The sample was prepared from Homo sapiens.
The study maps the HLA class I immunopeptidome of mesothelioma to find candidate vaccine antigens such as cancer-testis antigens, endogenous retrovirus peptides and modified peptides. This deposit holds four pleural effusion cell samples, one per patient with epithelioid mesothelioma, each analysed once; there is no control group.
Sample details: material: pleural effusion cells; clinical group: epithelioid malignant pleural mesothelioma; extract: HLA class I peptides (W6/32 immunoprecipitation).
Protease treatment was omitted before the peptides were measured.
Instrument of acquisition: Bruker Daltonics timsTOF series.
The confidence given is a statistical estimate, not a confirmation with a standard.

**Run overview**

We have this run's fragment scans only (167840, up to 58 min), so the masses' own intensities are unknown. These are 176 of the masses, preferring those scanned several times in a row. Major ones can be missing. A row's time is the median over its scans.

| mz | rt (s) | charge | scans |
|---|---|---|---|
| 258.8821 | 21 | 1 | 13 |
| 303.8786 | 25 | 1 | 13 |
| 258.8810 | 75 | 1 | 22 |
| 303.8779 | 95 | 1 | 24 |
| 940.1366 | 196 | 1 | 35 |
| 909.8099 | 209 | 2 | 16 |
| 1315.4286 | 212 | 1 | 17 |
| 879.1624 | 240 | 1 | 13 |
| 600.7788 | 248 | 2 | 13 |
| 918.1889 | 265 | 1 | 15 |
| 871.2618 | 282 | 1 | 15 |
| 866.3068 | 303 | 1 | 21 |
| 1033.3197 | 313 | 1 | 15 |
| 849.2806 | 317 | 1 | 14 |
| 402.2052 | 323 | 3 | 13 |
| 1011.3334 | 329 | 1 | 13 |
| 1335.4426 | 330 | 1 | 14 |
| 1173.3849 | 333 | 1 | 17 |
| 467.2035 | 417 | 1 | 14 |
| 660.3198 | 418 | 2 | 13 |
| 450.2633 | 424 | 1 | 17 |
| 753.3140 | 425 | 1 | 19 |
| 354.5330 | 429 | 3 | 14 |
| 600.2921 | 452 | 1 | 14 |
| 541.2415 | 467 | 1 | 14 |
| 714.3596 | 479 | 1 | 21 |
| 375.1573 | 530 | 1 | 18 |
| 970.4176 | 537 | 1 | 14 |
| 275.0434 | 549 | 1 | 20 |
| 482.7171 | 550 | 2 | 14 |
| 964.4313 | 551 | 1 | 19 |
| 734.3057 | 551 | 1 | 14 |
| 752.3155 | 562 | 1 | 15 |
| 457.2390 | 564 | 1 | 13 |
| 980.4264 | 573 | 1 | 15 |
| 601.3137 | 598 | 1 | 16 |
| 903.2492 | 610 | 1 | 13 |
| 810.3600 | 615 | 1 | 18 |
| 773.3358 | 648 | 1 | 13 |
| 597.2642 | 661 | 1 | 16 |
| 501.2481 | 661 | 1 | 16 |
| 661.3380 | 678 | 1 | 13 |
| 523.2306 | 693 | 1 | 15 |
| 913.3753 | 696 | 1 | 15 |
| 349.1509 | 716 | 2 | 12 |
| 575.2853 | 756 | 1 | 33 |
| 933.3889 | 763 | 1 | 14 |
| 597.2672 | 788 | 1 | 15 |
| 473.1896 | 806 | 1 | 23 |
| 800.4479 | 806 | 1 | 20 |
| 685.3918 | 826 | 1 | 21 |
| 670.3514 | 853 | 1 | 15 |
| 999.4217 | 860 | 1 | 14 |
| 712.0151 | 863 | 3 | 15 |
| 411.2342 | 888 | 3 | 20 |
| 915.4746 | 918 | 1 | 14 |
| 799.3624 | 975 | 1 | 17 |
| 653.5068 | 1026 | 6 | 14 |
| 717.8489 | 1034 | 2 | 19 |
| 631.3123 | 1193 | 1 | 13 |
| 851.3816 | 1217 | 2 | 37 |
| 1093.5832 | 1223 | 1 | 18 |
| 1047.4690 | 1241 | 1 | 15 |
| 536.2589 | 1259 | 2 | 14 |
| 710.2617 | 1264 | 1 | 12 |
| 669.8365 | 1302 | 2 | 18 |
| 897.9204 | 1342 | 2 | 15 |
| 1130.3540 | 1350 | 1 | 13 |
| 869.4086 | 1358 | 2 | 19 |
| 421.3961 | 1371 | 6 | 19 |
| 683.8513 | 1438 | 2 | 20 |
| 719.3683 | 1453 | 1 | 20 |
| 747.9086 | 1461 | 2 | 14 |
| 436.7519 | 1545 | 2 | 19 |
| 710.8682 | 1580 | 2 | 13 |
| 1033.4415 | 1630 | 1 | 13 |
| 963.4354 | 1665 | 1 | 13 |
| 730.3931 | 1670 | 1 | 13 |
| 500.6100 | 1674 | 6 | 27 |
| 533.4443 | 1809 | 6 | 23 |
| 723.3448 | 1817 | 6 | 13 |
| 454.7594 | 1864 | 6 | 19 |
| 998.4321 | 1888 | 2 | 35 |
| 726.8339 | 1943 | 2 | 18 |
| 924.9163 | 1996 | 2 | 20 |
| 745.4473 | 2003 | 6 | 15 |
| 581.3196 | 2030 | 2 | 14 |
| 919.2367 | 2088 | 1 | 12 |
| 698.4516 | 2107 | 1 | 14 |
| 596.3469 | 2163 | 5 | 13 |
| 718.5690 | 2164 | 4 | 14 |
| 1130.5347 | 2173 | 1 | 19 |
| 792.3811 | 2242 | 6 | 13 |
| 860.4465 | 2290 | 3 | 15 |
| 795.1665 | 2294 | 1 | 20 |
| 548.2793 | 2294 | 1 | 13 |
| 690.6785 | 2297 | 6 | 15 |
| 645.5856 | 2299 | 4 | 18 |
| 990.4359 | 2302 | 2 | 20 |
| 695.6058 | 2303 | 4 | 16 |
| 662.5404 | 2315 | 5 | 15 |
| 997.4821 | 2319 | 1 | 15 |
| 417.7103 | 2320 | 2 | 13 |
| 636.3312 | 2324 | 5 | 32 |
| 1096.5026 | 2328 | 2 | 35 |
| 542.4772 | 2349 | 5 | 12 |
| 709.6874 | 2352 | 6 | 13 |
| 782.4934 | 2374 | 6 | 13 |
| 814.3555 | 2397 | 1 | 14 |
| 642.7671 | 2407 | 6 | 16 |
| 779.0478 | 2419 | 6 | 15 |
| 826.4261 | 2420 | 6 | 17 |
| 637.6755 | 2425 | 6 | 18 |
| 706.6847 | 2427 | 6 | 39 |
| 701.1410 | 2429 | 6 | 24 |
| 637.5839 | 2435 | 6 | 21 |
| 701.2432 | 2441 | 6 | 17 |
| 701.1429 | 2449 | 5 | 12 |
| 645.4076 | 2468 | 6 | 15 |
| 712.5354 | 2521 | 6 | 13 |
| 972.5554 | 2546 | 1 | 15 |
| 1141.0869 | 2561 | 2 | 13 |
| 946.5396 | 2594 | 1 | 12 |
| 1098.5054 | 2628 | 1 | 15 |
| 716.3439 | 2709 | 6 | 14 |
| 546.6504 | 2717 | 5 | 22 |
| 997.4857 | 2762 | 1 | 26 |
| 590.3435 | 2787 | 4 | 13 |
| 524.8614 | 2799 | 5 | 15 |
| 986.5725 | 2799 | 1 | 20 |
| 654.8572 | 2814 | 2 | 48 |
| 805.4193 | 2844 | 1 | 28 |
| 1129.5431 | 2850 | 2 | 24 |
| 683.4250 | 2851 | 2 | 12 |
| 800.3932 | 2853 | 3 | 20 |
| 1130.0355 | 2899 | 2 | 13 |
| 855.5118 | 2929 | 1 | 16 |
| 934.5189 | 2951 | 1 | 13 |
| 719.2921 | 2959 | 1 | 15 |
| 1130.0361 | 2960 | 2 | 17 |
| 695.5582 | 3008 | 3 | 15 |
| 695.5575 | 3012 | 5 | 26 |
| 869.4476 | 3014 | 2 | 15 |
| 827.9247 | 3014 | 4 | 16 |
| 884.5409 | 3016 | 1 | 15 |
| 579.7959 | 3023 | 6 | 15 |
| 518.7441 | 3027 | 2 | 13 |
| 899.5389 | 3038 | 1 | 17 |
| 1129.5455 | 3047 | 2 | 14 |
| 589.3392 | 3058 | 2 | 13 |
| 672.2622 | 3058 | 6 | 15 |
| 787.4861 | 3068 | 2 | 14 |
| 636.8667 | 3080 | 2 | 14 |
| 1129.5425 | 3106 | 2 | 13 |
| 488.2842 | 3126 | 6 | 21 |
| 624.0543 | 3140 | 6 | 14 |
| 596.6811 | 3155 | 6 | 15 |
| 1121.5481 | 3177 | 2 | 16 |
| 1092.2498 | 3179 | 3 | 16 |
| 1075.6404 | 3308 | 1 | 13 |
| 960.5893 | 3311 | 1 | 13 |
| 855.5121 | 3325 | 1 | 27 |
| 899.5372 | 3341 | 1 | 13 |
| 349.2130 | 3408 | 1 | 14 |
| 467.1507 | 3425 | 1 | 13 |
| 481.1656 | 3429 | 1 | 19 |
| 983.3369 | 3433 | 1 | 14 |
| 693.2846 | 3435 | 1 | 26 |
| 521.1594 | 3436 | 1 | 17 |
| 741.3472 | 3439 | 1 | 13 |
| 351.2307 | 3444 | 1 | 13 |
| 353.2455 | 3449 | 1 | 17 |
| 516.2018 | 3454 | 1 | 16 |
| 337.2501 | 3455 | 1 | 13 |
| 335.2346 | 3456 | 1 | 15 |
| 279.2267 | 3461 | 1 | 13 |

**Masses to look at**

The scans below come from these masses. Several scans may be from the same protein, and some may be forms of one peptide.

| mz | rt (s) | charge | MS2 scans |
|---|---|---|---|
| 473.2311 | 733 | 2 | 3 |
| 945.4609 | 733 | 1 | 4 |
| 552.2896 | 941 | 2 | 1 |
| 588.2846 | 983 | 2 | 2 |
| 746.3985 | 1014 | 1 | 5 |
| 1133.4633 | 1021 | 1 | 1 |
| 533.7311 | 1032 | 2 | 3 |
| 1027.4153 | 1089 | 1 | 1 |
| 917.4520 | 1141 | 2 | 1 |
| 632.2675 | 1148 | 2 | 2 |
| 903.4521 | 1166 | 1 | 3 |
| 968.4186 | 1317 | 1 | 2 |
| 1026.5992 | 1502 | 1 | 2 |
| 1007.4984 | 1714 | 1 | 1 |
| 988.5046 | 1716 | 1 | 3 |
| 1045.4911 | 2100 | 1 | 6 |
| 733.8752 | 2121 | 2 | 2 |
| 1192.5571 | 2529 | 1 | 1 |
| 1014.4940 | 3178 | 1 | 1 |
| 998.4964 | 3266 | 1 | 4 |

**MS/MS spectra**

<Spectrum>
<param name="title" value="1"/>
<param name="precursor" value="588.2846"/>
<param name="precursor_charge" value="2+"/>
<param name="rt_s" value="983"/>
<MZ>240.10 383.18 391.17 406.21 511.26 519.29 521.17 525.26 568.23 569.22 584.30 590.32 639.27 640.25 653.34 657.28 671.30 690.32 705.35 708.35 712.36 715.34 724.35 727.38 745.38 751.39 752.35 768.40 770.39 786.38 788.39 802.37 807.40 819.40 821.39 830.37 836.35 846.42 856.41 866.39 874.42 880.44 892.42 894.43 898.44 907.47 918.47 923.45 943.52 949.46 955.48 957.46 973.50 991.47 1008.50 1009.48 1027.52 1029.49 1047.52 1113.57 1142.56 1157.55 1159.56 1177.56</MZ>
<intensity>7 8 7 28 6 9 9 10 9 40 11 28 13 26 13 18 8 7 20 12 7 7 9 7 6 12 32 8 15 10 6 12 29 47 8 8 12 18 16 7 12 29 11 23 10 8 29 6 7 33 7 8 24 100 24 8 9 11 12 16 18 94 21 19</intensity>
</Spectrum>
Peptide: QEVNDAIKQM
How sure: very strong, 99%
Lower-ranked matches: n/a
Peak identities: b2-H2O+ (240.10), y3+ (406.21), y4+ (519.29), b5-H2O+ (568.23), b5-NH3+ (569.22), y5+ (590.32), b6-H2O+ (639.27), b6-NH3+ (640.25), b6+ (657.28), y6+ (705.35), b7-H2O+ (752.35), b7+ (770.39), y7-NH3+ (802.37), y7+ (819.40), b8-H2O+ (880.44), b8+ (898.44), y8+ (918.47), b9-H2O+ (1008.50), b9-NH3+ (1009.48), y9-H2O+ (1029.49), y9+ (1047.52)

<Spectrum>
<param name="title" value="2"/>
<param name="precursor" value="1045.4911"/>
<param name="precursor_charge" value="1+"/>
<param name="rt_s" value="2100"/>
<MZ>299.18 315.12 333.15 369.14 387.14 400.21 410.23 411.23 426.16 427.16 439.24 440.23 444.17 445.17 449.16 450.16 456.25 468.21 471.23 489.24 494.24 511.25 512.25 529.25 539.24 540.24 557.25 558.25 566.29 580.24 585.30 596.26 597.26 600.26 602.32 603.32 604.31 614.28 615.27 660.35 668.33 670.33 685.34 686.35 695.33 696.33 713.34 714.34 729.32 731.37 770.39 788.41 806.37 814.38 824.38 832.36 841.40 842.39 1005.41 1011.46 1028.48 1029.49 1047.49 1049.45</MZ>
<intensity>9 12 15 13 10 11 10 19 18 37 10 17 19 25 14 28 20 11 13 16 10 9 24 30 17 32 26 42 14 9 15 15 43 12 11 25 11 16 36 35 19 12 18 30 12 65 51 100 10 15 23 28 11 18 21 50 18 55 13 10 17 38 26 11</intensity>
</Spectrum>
Peptide: EEQGIGVQW
How sure: very strong, 99%
Lower-ranked matches: n/a
Peak identities: internal EQG (315.12), y2+ (333.15), b3+ (387.14), b4-H2O+ (426.16), b4+ (444.17), y4-H2O+ (471.23), y4+ (489.24), a5+ (529.25), b5-H2O+ (539.24), b5-NH3+ (540.24), b5+ (557.25), y5-NH3+ (585.30), b6-H2O+ (596.26), b6-NH3+ (597.26), y5+ (602.32), b6+ (614.28), a7+ (685.34), b7-H2O+ (695.33), b7-NH3+ (696.33), b7+ (713.34), y7-NH3+ (770.39), b8-NH3+ (824.38), b8+ (841.40), p-NH3+ (1028.48)

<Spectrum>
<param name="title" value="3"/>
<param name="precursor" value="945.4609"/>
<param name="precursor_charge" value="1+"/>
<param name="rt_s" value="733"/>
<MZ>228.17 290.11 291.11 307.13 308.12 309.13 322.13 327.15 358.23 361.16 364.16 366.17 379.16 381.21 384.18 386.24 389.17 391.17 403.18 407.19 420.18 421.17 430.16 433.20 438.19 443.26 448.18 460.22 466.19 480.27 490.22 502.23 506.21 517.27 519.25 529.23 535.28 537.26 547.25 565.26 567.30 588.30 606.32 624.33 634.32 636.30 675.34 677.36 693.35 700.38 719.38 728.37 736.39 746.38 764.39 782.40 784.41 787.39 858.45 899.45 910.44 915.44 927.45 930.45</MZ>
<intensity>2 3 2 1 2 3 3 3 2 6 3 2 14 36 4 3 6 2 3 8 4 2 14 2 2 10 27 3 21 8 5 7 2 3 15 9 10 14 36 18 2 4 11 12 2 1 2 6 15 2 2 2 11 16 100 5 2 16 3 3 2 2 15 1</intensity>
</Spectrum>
Peptide: SAYGSVKAY
How sure: very strong, 99%
Lower-ranked matches: n/a
Peak identities: internal VK (228.17), internal YGS-H2O (290.11), internal YGS (308.12), b3+ (322.13), b4+ (379.16), y3+ (381.21), internal SVKA (386.24), internal YGSV (407.19), a5+ (438.19), b5-H2O+ (448.18), b5+ (466.19), y4+ (480.27), a6+ (537.26), b6-H2O+ (547.25), b6+ (565.26), y5+ (567.30), y6-H2O+ (606.32), y6+ (624.33), b7-H2O+ (675.34), b7+ (693.35), a8+ (736.39), b8-H2O+ (746.38), b8+ (764.39), y7+ (787.39), p-H2O+ (927.45)

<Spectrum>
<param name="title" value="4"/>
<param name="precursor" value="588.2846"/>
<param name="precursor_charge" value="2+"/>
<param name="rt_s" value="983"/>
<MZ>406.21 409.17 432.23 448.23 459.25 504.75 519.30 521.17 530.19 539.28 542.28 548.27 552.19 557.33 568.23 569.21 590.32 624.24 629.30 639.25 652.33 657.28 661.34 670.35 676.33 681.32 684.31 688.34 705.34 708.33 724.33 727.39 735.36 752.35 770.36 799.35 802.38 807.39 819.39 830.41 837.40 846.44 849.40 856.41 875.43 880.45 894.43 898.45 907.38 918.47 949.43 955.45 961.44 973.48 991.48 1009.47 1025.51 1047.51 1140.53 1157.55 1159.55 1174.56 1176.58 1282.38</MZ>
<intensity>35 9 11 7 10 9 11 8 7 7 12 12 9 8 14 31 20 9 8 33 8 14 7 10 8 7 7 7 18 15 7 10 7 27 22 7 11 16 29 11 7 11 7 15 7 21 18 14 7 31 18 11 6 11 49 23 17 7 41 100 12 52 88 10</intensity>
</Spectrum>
Same precursor as scan 1 and at about the same time. The peaks in common include that scan's b8+, y3+, y4+, y5+, y6+, y7+, y8+ and y9+.
Peptide: QEVNDAIKQM
How sure: very strong, 99%
Lower-ranked matches: n/a
Peak identities: y3+ (406.21), b9-H2O++ (504.75), y4+ (519.30), b5-H2O+ (568.23), b5-NH3+ (569.21), y5+ (590.32), b6-H2O+ (639.25), b6+ (657.28), y6-NH3+ (688.34), y6+ (705.34), b7-H2O+ (752.35), b7+ (770.36), y7-NH3+ (802.38), y7+ (819.39), b8-H2O+ (880.45), b8+ (898.45), y8+ (918.47), b9-NH3+ (1009.47), y9+ (1047.51)

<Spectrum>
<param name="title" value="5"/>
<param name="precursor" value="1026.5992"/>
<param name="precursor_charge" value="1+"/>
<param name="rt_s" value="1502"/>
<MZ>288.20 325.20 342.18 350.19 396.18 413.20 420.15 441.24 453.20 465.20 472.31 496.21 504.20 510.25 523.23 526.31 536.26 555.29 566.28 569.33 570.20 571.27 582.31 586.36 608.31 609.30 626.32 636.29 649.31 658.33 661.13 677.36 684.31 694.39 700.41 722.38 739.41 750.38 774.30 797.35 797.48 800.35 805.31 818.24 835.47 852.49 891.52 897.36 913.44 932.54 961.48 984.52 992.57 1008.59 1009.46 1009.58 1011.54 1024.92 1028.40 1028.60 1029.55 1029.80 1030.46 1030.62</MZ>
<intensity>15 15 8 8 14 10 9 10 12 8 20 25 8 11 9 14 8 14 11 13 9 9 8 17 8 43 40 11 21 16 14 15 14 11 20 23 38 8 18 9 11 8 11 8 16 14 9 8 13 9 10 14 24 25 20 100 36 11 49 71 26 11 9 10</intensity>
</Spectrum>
Peptide: NVINNAILR
How sure: very strong, 99%
Lower-ranked matches: n/a
Peak identities: y2+ (288.20), internal INN (342.18), b4+ (441.24), y4+ (472.31), b5+ (555.29), y5-NH3+ (569.33), y5+ (586.36), b6-H2O+ (608.31), b6-NH3+ (609.30), b6+ (626.32), y6+ (700.41), b7-NH3+ (722.38), b7+ (739.41), b8-NH3+ (835.47), b8+ (852.49), p-H2O+ (1008.59), p-NH3+ (1009.58)

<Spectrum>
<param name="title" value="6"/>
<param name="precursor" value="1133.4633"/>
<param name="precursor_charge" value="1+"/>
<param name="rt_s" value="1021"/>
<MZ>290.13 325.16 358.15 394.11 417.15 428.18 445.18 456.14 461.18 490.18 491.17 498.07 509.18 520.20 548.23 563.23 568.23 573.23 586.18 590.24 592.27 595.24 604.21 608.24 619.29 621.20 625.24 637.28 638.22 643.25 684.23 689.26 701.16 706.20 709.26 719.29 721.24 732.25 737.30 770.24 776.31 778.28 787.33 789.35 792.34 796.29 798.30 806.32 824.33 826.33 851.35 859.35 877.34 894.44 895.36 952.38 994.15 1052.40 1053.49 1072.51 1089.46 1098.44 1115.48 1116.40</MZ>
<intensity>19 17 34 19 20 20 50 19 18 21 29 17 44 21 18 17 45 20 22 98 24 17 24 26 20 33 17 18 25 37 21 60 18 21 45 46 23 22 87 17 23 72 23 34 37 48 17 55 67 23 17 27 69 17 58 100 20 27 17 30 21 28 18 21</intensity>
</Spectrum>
Peptide: EEVSYESAGY
How sure: very strong, 99%
Lower-ranked matches: n/a
Peak identities: b3+ (358.15), b4+ (445.18), b5-H2O+ (590.24), b5+ (608.24), y6+ (689.26), b6-H2O+ (719.29), b6+ (737.30), y7+ (776.31), b7-H2O+ (806.32), b7+ (824.33), b8-H2O+ (877.34), b8+ (895.36), b9+ (952.38), p-H2O+ (1115.48), p-NH3+ (1116.40)

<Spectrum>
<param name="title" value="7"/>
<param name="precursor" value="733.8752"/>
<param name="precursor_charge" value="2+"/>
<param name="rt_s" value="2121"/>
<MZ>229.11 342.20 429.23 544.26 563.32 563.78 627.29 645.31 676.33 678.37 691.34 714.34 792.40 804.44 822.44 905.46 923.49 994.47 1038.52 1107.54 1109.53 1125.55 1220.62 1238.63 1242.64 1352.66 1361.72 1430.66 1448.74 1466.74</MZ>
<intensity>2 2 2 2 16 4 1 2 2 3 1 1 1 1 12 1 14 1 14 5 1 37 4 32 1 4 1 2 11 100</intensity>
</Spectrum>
Peptide: DIISDTSGDFRKL
How sure: very strong, 99%
Lower-ranked matches: n/a
Peak identities: b2+ (229.11), b3+ (342.20), b4+ (429.23), b5+ (544.26), b6-H2O+ (627.29), b6+ (645.31), b7-H2O+ (714.34), y7-H2O+ (804.44), y7+ (822.44), y8+ (923.49), y9+ (1038.52), y10-H2O+ (1107.54), y10+ (1125.55), y11-H2O+ (1220.62), y11+ (1238.63), p+ (1466.74)

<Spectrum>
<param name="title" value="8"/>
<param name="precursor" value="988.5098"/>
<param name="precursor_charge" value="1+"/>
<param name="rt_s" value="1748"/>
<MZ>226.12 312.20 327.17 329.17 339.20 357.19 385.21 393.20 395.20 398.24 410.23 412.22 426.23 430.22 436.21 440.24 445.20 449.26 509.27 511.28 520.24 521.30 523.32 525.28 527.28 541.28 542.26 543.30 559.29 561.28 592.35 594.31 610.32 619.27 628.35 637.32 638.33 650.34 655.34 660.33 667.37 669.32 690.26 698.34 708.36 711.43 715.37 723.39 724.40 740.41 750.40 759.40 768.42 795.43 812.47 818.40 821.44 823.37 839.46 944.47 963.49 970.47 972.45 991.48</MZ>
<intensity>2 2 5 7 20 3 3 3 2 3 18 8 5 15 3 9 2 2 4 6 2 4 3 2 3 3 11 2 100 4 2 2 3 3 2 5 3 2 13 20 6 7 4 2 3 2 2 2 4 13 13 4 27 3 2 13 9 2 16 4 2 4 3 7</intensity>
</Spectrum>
Peptide: TQVTPQIAM
How sure: very strong, 99%
Lower-ranked matches: n/a
Peak identities: internal PQ (226.12), internal TPQ (327.17), b3+ (329.17), internal PQI (339.20), internal PQIA (410.23), b4-H2O+ (412.22), internal QVTP (426.23), b4+ (430.22), internal TPQI (440.24), y4-NH3+ (445.20), b5-H2O+ (509.27), b5+ (527.28), y5-NH3+ (542.26), y5+ (559.29), b6-H2O+ (637.32), b6+ (655.34), y6+ (660.33), a7+ (740.41), b7-H2O+ (750.40), y7+ (759.40), b7+ (768.42), b8-H2O+ (821.44), b8+ (839.46)

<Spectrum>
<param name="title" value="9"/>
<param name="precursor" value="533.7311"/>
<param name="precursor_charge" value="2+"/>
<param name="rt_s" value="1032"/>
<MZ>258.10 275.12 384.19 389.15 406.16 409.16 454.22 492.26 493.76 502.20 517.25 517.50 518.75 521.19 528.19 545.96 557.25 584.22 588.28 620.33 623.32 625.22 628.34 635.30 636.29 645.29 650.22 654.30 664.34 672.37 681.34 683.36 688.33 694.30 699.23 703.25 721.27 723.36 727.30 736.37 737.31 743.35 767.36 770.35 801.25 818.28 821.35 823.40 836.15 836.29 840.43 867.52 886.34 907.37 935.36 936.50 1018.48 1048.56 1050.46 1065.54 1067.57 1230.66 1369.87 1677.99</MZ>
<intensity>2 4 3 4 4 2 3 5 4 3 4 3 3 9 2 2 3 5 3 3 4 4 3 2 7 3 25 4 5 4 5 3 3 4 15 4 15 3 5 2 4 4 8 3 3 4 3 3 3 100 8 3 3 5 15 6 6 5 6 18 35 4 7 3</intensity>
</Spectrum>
Peptide: HHMDEADVL
How sure: very strong, 99%
Lower-ranked matches: n/a
Peak identities: b2+ (275.12), b3+ (406.16), b4+ (521.19), b5+ (650.22), b6-H2O+ (703.25), b6+ (721.27), b7-H2O+ (818.28), b7+ (836.29), a8+ (907.37), b8+ (935.36)

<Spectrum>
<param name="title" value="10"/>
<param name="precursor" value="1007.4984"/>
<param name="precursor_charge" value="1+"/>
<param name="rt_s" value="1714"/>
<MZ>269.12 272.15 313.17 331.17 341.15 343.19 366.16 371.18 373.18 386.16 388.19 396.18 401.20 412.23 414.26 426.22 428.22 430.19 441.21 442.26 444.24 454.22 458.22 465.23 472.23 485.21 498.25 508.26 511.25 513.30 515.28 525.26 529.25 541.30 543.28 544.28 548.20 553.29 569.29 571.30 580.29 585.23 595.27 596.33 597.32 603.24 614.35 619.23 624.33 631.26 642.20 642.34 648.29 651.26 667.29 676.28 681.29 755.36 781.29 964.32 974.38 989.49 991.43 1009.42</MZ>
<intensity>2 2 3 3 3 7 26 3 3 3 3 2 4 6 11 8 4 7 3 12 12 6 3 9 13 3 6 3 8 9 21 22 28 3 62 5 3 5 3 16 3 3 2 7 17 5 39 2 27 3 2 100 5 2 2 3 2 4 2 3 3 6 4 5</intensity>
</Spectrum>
Peptide: AETGIAVPSY
How sure: strong, 90%
Lower-ranked matches: n/a
Peak identities: y3+ (366.16), internal ETGI (401.20), a5+ (444.24), b5-H2O+ (454.22), y4+ (465.23), b5+ (472.23), a6+ (515.28), b6-H2O+ (525.26), b6+ (543.28), b6+ 13C (544.28), a7+ (614.35), b7-H2O+ (624.33), b7+ (642.34), p-H2O+ (989.49)

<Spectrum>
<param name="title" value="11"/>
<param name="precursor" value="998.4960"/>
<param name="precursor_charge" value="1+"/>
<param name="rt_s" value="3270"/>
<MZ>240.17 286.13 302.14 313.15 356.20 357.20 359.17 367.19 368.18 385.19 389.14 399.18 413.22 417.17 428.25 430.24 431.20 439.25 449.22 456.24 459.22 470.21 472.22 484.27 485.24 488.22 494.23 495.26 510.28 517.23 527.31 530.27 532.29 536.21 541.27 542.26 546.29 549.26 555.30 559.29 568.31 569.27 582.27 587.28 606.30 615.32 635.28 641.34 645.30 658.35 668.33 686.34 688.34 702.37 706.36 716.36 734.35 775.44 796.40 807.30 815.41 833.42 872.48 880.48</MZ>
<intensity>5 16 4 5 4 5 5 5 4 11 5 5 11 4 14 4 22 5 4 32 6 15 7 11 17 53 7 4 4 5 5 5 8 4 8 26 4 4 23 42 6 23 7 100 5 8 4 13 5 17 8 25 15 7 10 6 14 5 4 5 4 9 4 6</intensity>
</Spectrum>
Peptide: MAVEGVVFF
How sure: very strong, 99%
Lower-ranked matches: n/a
Peak identities: internal VEG (286.13), b3+ (302.14), y2+ (313.15), b4+ (431.20), b5-H2O+ (470.21), b5+ (488.22), a6+ (559.29), y5+ (568.31), b6-H2O+ (569.27), b6+ (587.28), a7+ (658.35), b7-H2O+ (668.33), b7+ (686.34), y7+ (796.40), b8-H2O+ (815.41), b8+ (833.42)

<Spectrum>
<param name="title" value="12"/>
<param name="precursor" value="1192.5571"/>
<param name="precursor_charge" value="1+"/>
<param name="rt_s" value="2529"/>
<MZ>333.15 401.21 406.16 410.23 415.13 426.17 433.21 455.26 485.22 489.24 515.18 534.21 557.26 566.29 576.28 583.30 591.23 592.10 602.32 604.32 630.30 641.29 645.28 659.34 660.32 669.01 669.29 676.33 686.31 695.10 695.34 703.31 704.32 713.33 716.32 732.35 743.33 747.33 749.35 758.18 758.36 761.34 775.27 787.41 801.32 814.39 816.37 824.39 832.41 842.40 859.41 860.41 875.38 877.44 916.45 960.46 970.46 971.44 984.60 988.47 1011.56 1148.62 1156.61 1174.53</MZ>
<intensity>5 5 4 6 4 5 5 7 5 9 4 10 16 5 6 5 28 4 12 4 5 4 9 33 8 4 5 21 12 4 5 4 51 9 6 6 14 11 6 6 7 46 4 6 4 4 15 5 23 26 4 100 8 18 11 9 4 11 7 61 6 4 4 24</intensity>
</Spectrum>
Against scan 2, this peptide measures about 147.07 Da heavier. Recurring here: that scan's y2+, y4+ and y5+. Shifted by that mass: that scan's b3+ to 534.21 (b4+ here), b4+ to 591.23 (b5+ here), b5+ to 704.32 (b6+ here), b6+ to 761.34 (b7+ here), b7+ to 860.41 (b8+ here).
Peptide: FEEQGIGVQW
How sure: very strong, 99%
Lower-ranked matches: n/a
Peak identities: y2+ (333.15), b3+ (406.16), y4+ (489.24), b4+ (534.21), b5+ (591.23), y5+ (602.32), y6+ (659.34), a6+ (676.33), b6-H2O+ (686.31), b6+ (704.32), b7-H2O+ (743.33), b7+ (761.34), y7+ (787.41), a8+ (832.41), b8-H2O+ (842.40), b8+ (860.41), y8+ (916.45), a9+ (960.46), b9-H2O+ (970.46), b9-NH3+ (971.44), b9+ (988.47), p-H2O+ (1174.53)

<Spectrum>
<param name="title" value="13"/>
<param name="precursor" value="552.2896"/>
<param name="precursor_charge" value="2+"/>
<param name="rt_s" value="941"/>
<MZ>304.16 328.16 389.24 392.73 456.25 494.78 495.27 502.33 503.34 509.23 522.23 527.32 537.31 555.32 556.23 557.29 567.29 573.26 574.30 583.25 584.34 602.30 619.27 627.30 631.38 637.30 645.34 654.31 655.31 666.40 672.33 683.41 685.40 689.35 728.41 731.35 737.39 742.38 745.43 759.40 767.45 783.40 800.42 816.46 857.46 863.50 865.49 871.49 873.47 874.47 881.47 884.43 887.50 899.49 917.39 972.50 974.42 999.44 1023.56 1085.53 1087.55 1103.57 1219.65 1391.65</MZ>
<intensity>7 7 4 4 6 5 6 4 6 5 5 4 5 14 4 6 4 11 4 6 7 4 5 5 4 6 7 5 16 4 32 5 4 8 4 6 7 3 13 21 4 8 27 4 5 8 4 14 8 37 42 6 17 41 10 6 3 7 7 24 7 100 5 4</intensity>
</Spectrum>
Peptide: DTKNNVKVW
How sure: very strong, 99%
Lower-ranked matches: n/a
Peak identities: y2+ (304.16), internal NNV (328.16), internal KNNV (456.25), y8++ (494.78), y8++ 13C (495.27), b5-NH3+ (556.23), b5+ (573.26), b6-H2O+ (654.31), b6+ (672.33), y6-NH3+ (742.38), y6+ (759.40), b7+ (800.42), a8+ (871.49), b8-H2O+ (881.47), y7+ (887.50), b8+ (899.49), p+ (1103.57)

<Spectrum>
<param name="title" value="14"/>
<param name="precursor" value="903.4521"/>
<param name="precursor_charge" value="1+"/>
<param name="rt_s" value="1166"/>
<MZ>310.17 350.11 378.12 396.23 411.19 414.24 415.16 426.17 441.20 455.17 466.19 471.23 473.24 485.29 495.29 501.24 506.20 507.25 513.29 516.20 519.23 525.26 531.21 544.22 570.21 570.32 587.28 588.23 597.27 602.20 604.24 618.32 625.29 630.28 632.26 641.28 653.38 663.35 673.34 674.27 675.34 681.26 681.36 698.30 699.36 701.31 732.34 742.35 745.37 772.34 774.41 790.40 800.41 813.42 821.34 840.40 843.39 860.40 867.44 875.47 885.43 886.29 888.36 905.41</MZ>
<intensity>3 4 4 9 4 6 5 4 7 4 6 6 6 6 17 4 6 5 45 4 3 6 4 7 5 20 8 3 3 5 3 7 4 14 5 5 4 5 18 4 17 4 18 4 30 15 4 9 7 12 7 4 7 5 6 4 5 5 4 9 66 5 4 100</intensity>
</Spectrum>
Peptide: EVGKVGEW
How sure: very strong, 99%
Lower-ranked matches: n/a
Peak identities: b4-H2O+ (396.23), b4+ (414.24), b5-H2O+ (495.29), b5+ (513.29), b6+ (570.32), y5+ (618.32), y6+ (675.34), b7-H2O+ (681.36), b7+ (699.36), y7+ (774.41), p-H2O+ (885.43)

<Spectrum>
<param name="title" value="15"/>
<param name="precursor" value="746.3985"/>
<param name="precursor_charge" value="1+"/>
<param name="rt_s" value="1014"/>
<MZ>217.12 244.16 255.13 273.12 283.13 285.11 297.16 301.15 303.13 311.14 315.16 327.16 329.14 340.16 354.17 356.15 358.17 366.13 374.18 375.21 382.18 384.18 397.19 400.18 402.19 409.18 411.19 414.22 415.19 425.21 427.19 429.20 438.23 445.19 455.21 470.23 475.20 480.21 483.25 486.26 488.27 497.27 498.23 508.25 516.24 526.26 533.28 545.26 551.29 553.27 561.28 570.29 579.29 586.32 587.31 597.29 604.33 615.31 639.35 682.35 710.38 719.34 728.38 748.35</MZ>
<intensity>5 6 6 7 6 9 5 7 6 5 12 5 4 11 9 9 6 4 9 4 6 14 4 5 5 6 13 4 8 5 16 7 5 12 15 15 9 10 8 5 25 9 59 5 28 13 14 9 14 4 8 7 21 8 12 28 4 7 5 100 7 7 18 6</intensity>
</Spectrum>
Peptide: AAATGGSVL
How sure: strong, 95%
Lower-ranked matches: n/a
Peak identities: b4-H2O+ (297.16), internal AATG (301.15), internal TGGS (303.13), b4+ (315.16), b5-H2O+ (354.17), y4+ (375.21), b6-H2O+ (411.19), y5-H2O+ (414.22), b6+ (429.20), b7-H2O+ (498.23), b7+ (516.24), y6+ (533.28), y7-H2O+ (586.32), a8+ (587.31), b8-H2O+ (597.29), y7+ (604.33), b8+ (615.31), p-H2O+ (728.38)

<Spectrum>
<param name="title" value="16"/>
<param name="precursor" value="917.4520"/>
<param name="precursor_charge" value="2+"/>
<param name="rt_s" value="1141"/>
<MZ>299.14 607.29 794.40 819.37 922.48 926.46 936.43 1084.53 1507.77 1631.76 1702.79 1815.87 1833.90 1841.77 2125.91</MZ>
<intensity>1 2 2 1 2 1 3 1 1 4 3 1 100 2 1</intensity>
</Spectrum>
Peptide: YYIQQDTKGDYQKAL
How sure: strong, 90%
Lower-ranked matches: n/a
Peak identities: a2+ (299.14), y7+ (794.40), y8+ (922.48), y13+ (1507.77), b13+ (1631.76), b14+ (1702.79), p+ (1833.90)

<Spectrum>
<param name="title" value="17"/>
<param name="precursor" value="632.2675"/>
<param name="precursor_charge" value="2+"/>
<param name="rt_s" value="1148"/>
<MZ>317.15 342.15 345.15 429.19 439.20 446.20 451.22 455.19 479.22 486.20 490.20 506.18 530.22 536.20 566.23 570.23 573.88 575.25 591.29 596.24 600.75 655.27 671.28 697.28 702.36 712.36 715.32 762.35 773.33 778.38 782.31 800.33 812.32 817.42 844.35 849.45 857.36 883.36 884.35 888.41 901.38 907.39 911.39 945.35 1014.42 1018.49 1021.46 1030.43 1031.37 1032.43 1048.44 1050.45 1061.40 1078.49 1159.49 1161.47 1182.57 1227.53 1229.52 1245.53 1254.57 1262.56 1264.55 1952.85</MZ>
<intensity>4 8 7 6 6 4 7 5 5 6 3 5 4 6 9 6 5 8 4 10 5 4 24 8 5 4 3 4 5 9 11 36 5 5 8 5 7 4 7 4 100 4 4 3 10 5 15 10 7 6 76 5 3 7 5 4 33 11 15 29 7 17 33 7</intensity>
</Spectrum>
Peptide: NTFTETNNHW
How sure: very strong, 99%
Lower-ranked matches: n/a
Peak identities: y2+ (342.15), b3-H2O+ (345.15), b4-H2O+ (446.20), b9++ (530.22), y9-H2O++ (566.23), y4+ (570.23), y9++ (575.25), y5+ (671.28), y6-H2O+ (782.31), y6+ (800.33), y7-H2O+ (883.36), y7-NH3+ (884.35), y7+ (901.38), y8-H2O+ (1030.43), y8+ (1048.44)

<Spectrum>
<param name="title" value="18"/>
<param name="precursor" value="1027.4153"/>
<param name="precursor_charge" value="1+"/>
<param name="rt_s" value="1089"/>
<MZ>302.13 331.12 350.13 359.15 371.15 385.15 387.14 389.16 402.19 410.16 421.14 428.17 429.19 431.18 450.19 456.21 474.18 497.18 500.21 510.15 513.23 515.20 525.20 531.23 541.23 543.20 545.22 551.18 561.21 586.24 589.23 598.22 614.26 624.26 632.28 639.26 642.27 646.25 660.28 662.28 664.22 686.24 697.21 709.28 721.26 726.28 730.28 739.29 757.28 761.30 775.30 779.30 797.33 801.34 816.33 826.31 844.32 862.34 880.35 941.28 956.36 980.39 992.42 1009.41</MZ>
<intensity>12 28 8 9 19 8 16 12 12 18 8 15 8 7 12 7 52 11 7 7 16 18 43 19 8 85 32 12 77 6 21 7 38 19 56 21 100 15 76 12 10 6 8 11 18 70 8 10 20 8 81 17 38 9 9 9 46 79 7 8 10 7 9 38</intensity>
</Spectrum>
Peptide: ETASGDVDSF
How sure: very strong, 99%
Lower-ranked matches: n/a
Peak identities: b3+ (302.13), internal ASGD (331.12), y3-H2O+ (350.13), internal SGDV (359.15), internal GDVD (387.14), b4+ (389.16), b5-H2O+ (428.17), b6-H2O+ (543.20), b6+ (561.21), a7+ (632.28), y6+ (639.26), b7-H2O+ (642.27), b7+ (660.28), y7+ (726.28), b8-H2O+ (757.28), b8+ (775.30), y8-H2O+ (779.30), y8+ (797.33), b9-H2O+ (844.32), b9+ (862.34), y9-H2O+ (880.35), p-H2O+ (1009.41)

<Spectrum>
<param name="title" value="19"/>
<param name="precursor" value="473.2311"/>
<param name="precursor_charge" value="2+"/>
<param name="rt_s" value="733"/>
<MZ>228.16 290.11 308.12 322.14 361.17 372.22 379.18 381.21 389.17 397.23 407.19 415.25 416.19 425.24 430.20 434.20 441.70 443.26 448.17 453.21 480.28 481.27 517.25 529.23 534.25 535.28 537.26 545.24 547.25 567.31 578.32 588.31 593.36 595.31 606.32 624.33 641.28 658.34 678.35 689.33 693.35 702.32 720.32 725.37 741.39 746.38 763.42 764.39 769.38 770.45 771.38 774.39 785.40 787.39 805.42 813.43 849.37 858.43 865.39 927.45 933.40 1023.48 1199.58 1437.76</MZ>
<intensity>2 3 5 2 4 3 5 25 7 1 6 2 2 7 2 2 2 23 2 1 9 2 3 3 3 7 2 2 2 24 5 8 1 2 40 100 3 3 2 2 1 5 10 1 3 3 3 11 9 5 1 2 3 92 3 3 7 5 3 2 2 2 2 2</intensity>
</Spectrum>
Same neutral mass as scan 3, in a different charge state and at about the same time. The peaks in common include that scan's b3+, b7+, b8+, y3+, y4+, y5+, y6+ and y7+.
Peptide: SAYGSVKAY
How sure: very strong, 99%
Lower-ranked matches: n/a
Peak identities: internal VK (228.16), internal YGS-H2O (290.11), internal YGS (308.12), b3+ (322.14), internal GSVK (372.22), y3+ (381.21), internal YGSV (407.19), b5-H2O+ (448.17), y4+ (480.28), b6-H2O+ (547.25), y5+ (567.31), y6-H2O+ (606.32), y6+ (624.33), b7+ (693.35), b8-H2O+ (746.38), b8+ (764.39), y7-H2O+ (769.38), y7+ (787.39), y8+ (858.43)

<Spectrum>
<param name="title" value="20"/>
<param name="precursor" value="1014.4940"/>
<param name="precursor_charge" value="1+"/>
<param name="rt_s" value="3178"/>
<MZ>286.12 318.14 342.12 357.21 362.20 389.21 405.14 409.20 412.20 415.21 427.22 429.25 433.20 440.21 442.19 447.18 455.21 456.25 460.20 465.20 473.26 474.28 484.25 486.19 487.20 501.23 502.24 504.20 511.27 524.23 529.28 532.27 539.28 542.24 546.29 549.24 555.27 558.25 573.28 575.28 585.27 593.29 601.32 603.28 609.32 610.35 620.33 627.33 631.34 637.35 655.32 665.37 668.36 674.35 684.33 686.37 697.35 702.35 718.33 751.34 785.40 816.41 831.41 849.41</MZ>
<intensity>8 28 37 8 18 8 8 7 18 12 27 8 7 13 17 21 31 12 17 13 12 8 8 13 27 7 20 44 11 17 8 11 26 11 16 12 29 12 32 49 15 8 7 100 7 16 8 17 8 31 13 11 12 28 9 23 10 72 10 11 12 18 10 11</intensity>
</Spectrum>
Relative to scan 11, the neutral mass is about 16.00 Da heavier. Shifted by that mass: scan 11's b3+ to 318.14, b5+ to 504.20, b6+ to 603.28, b7+ to 702.35, b8+ to 849.41.
Peptide: M(+15.99)AVEGVVFF
How sure: very strong, 99%
Lower-ranked matches: n/a
Peak identities: b3+ (318.14), b5-CH4SO+ (440.21), b4+ (447.18), b5-H2O+ (486.19), b5+ (504.20), b6-CH4SO+ (539.28), a6+ (575.28), b6-H2O+ (585.27), b6+ (603.28), a7+ (674.35), b7-H2O+ (684.33), y6+ (697.35), b7+ (702.35), b8-H2O+ (831.41), b8+ (849.41)

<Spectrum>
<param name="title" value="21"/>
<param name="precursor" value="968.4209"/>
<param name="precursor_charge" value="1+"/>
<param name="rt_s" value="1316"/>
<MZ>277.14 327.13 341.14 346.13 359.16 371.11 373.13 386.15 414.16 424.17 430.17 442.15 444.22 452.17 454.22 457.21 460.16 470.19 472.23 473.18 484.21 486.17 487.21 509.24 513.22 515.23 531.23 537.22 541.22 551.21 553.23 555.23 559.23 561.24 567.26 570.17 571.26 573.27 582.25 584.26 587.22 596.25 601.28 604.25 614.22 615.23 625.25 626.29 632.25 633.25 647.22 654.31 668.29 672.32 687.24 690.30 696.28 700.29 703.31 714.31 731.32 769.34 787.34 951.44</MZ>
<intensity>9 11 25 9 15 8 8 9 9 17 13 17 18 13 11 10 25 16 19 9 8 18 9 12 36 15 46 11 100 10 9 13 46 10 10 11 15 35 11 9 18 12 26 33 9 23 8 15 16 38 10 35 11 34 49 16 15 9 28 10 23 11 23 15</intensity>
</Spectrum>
Peptide: AEDGSVIDY
How sure: strong, 95%
Lower-ranked matches: n/a
Peak identities: internal DGSV (359.16), b4+ (373.13), b5-H2O+ (442.15), b5+ (460.16), a6+ (531.23), b6-H2O+ (541.22), b6+ (559.23), b7-H2O+ (654.31), b7+ (672.32), b8-H2O+ (769.34), b8+ (787.34)

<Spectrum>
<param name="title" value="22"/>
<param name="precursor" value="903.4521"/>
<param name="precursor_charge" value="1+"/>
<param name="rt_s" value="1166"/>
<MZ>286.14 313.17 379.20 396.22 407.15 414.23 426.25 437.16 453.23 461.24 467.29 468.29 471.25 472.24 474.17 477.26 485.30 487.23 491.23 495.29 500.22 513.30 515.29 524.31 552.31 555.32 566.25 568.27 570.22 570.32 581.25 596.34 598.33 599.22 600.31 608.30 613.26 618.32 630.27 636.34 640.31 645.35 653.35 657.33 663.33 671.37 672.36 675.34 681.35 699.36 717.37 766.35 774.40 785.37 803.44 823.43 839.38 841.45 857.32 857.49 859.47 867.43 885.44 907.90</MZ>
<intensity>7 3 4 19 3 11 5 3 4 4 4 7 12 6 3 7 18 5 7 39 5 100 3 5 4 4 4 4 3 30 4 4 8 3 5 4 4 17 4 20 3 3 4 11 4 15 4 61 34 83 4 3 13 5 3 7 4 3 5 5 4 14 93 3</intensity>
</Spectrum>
Same precursor as scan 14 and at about the same time. Shared peaks include that scan's b4+, b5+, b6+, b7+, y5+, y6+ and y7+.
Peptide: EVGKVGEW
How sure: very strong, 99%
Lower-ranked matches: n/a
Peak identities: b4-H2O+ (396.22), b4+ (414.23), a5+ (485.30), b5-H2O+ (495.29), b5+ (513.30), b6-H2O+ (552.31), b6+ (570.32), y5-H2O+ (600.31), y5+ (618.32), y6-H2O+ (657.33), a7+ (671.37), y6+ (675.34), b7-H2O+ (681.35), b7+ (699.36), y7+ (774.40), p-H2O+ (885.44)

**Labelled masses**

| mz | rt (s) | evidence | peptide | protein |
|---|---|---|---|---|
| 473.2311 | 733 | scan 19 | SAYGSVKAY | ANXA2 (or a close relative) |
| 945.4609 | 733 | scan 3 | SAYGSVKAY | ANXA2 (or a close relative) |
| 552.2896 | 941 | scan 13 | DTKNNVKVW | ABCA1 |
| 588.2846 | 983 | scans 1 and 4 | QEVNDAIKQM | ABCA1 |
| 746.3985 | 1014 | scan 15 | AAATGGSVL | RSRC2 |
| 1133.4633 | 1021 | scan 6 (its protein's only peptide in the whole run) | EEVSYESAGY | FPR2 (rests on one peptide) |
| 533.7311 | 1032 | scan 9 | HHMDEADVL | ABCA1 |
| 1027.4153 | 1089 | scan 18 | ETASGDVDSF | RP2 |
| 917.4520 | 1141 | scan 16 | YYIQQDTKGDYQKAL | ANXA2 (or a close relative) |
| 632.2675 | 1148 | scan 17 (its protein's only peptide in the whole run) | NTFTETNNHW | EMID1 (rests on one peptide) |
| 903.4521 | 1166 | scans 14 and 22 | EVGKVGEW | ABCA1 |
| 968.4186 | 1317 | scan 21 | AEDGSVIDY | ANXA2 (or a close relative) |
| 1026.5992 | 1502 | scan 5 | NVINNAILR | ABCA1 |
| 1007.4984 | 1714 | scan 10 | AETGIAVPSY | RSRC2 |
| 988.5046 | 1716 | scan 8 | TQVTPQIAM | RSRC2 |
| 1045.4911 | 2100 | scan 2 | EEQGIGVQW | ABCA1 |
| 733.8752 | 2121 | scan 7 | DIISDTSGDFRKL | ANXA2 (or a close relative) |
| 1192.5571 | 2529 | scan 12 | FEEQGIGVQW | ABCA1 |
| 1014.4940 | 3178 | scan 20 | M(+15.99)AVEGVVFF | ABCA1 |
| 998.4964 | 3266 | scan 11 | MAVEGVVFF | ABCA1 |

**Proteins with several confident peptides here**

- Scans 1, 2, 4, 5, 9, 11, 12, 13, 14, 20 and 22: 8 peptides of Phospholipid-transporting ATPase ABCA1 (ABCA1, O95477). These scans cover residues 797-806, 1089-1097, 1549-1558, 1585-1593, 1607-1615, 1856-1864 and 2020-2027 of its 2261 residues.
- Scans 3, 7, 16, 19 and 21: 4 peptides of Annexin A2 (ANXA2, P07355). These scans cover residues 22-30, 158-170, 180-188 and 317-331 of its 339 residues. Each could also come from a close relative.
- Scans 8, 10 and 15: 3 peptides of Arginine/serine-rich coiled-coil protein 2 (RSRC2, Q7L4I2). These scans cover residues 269-277, 287-295 and 308-317 of its 434 residues.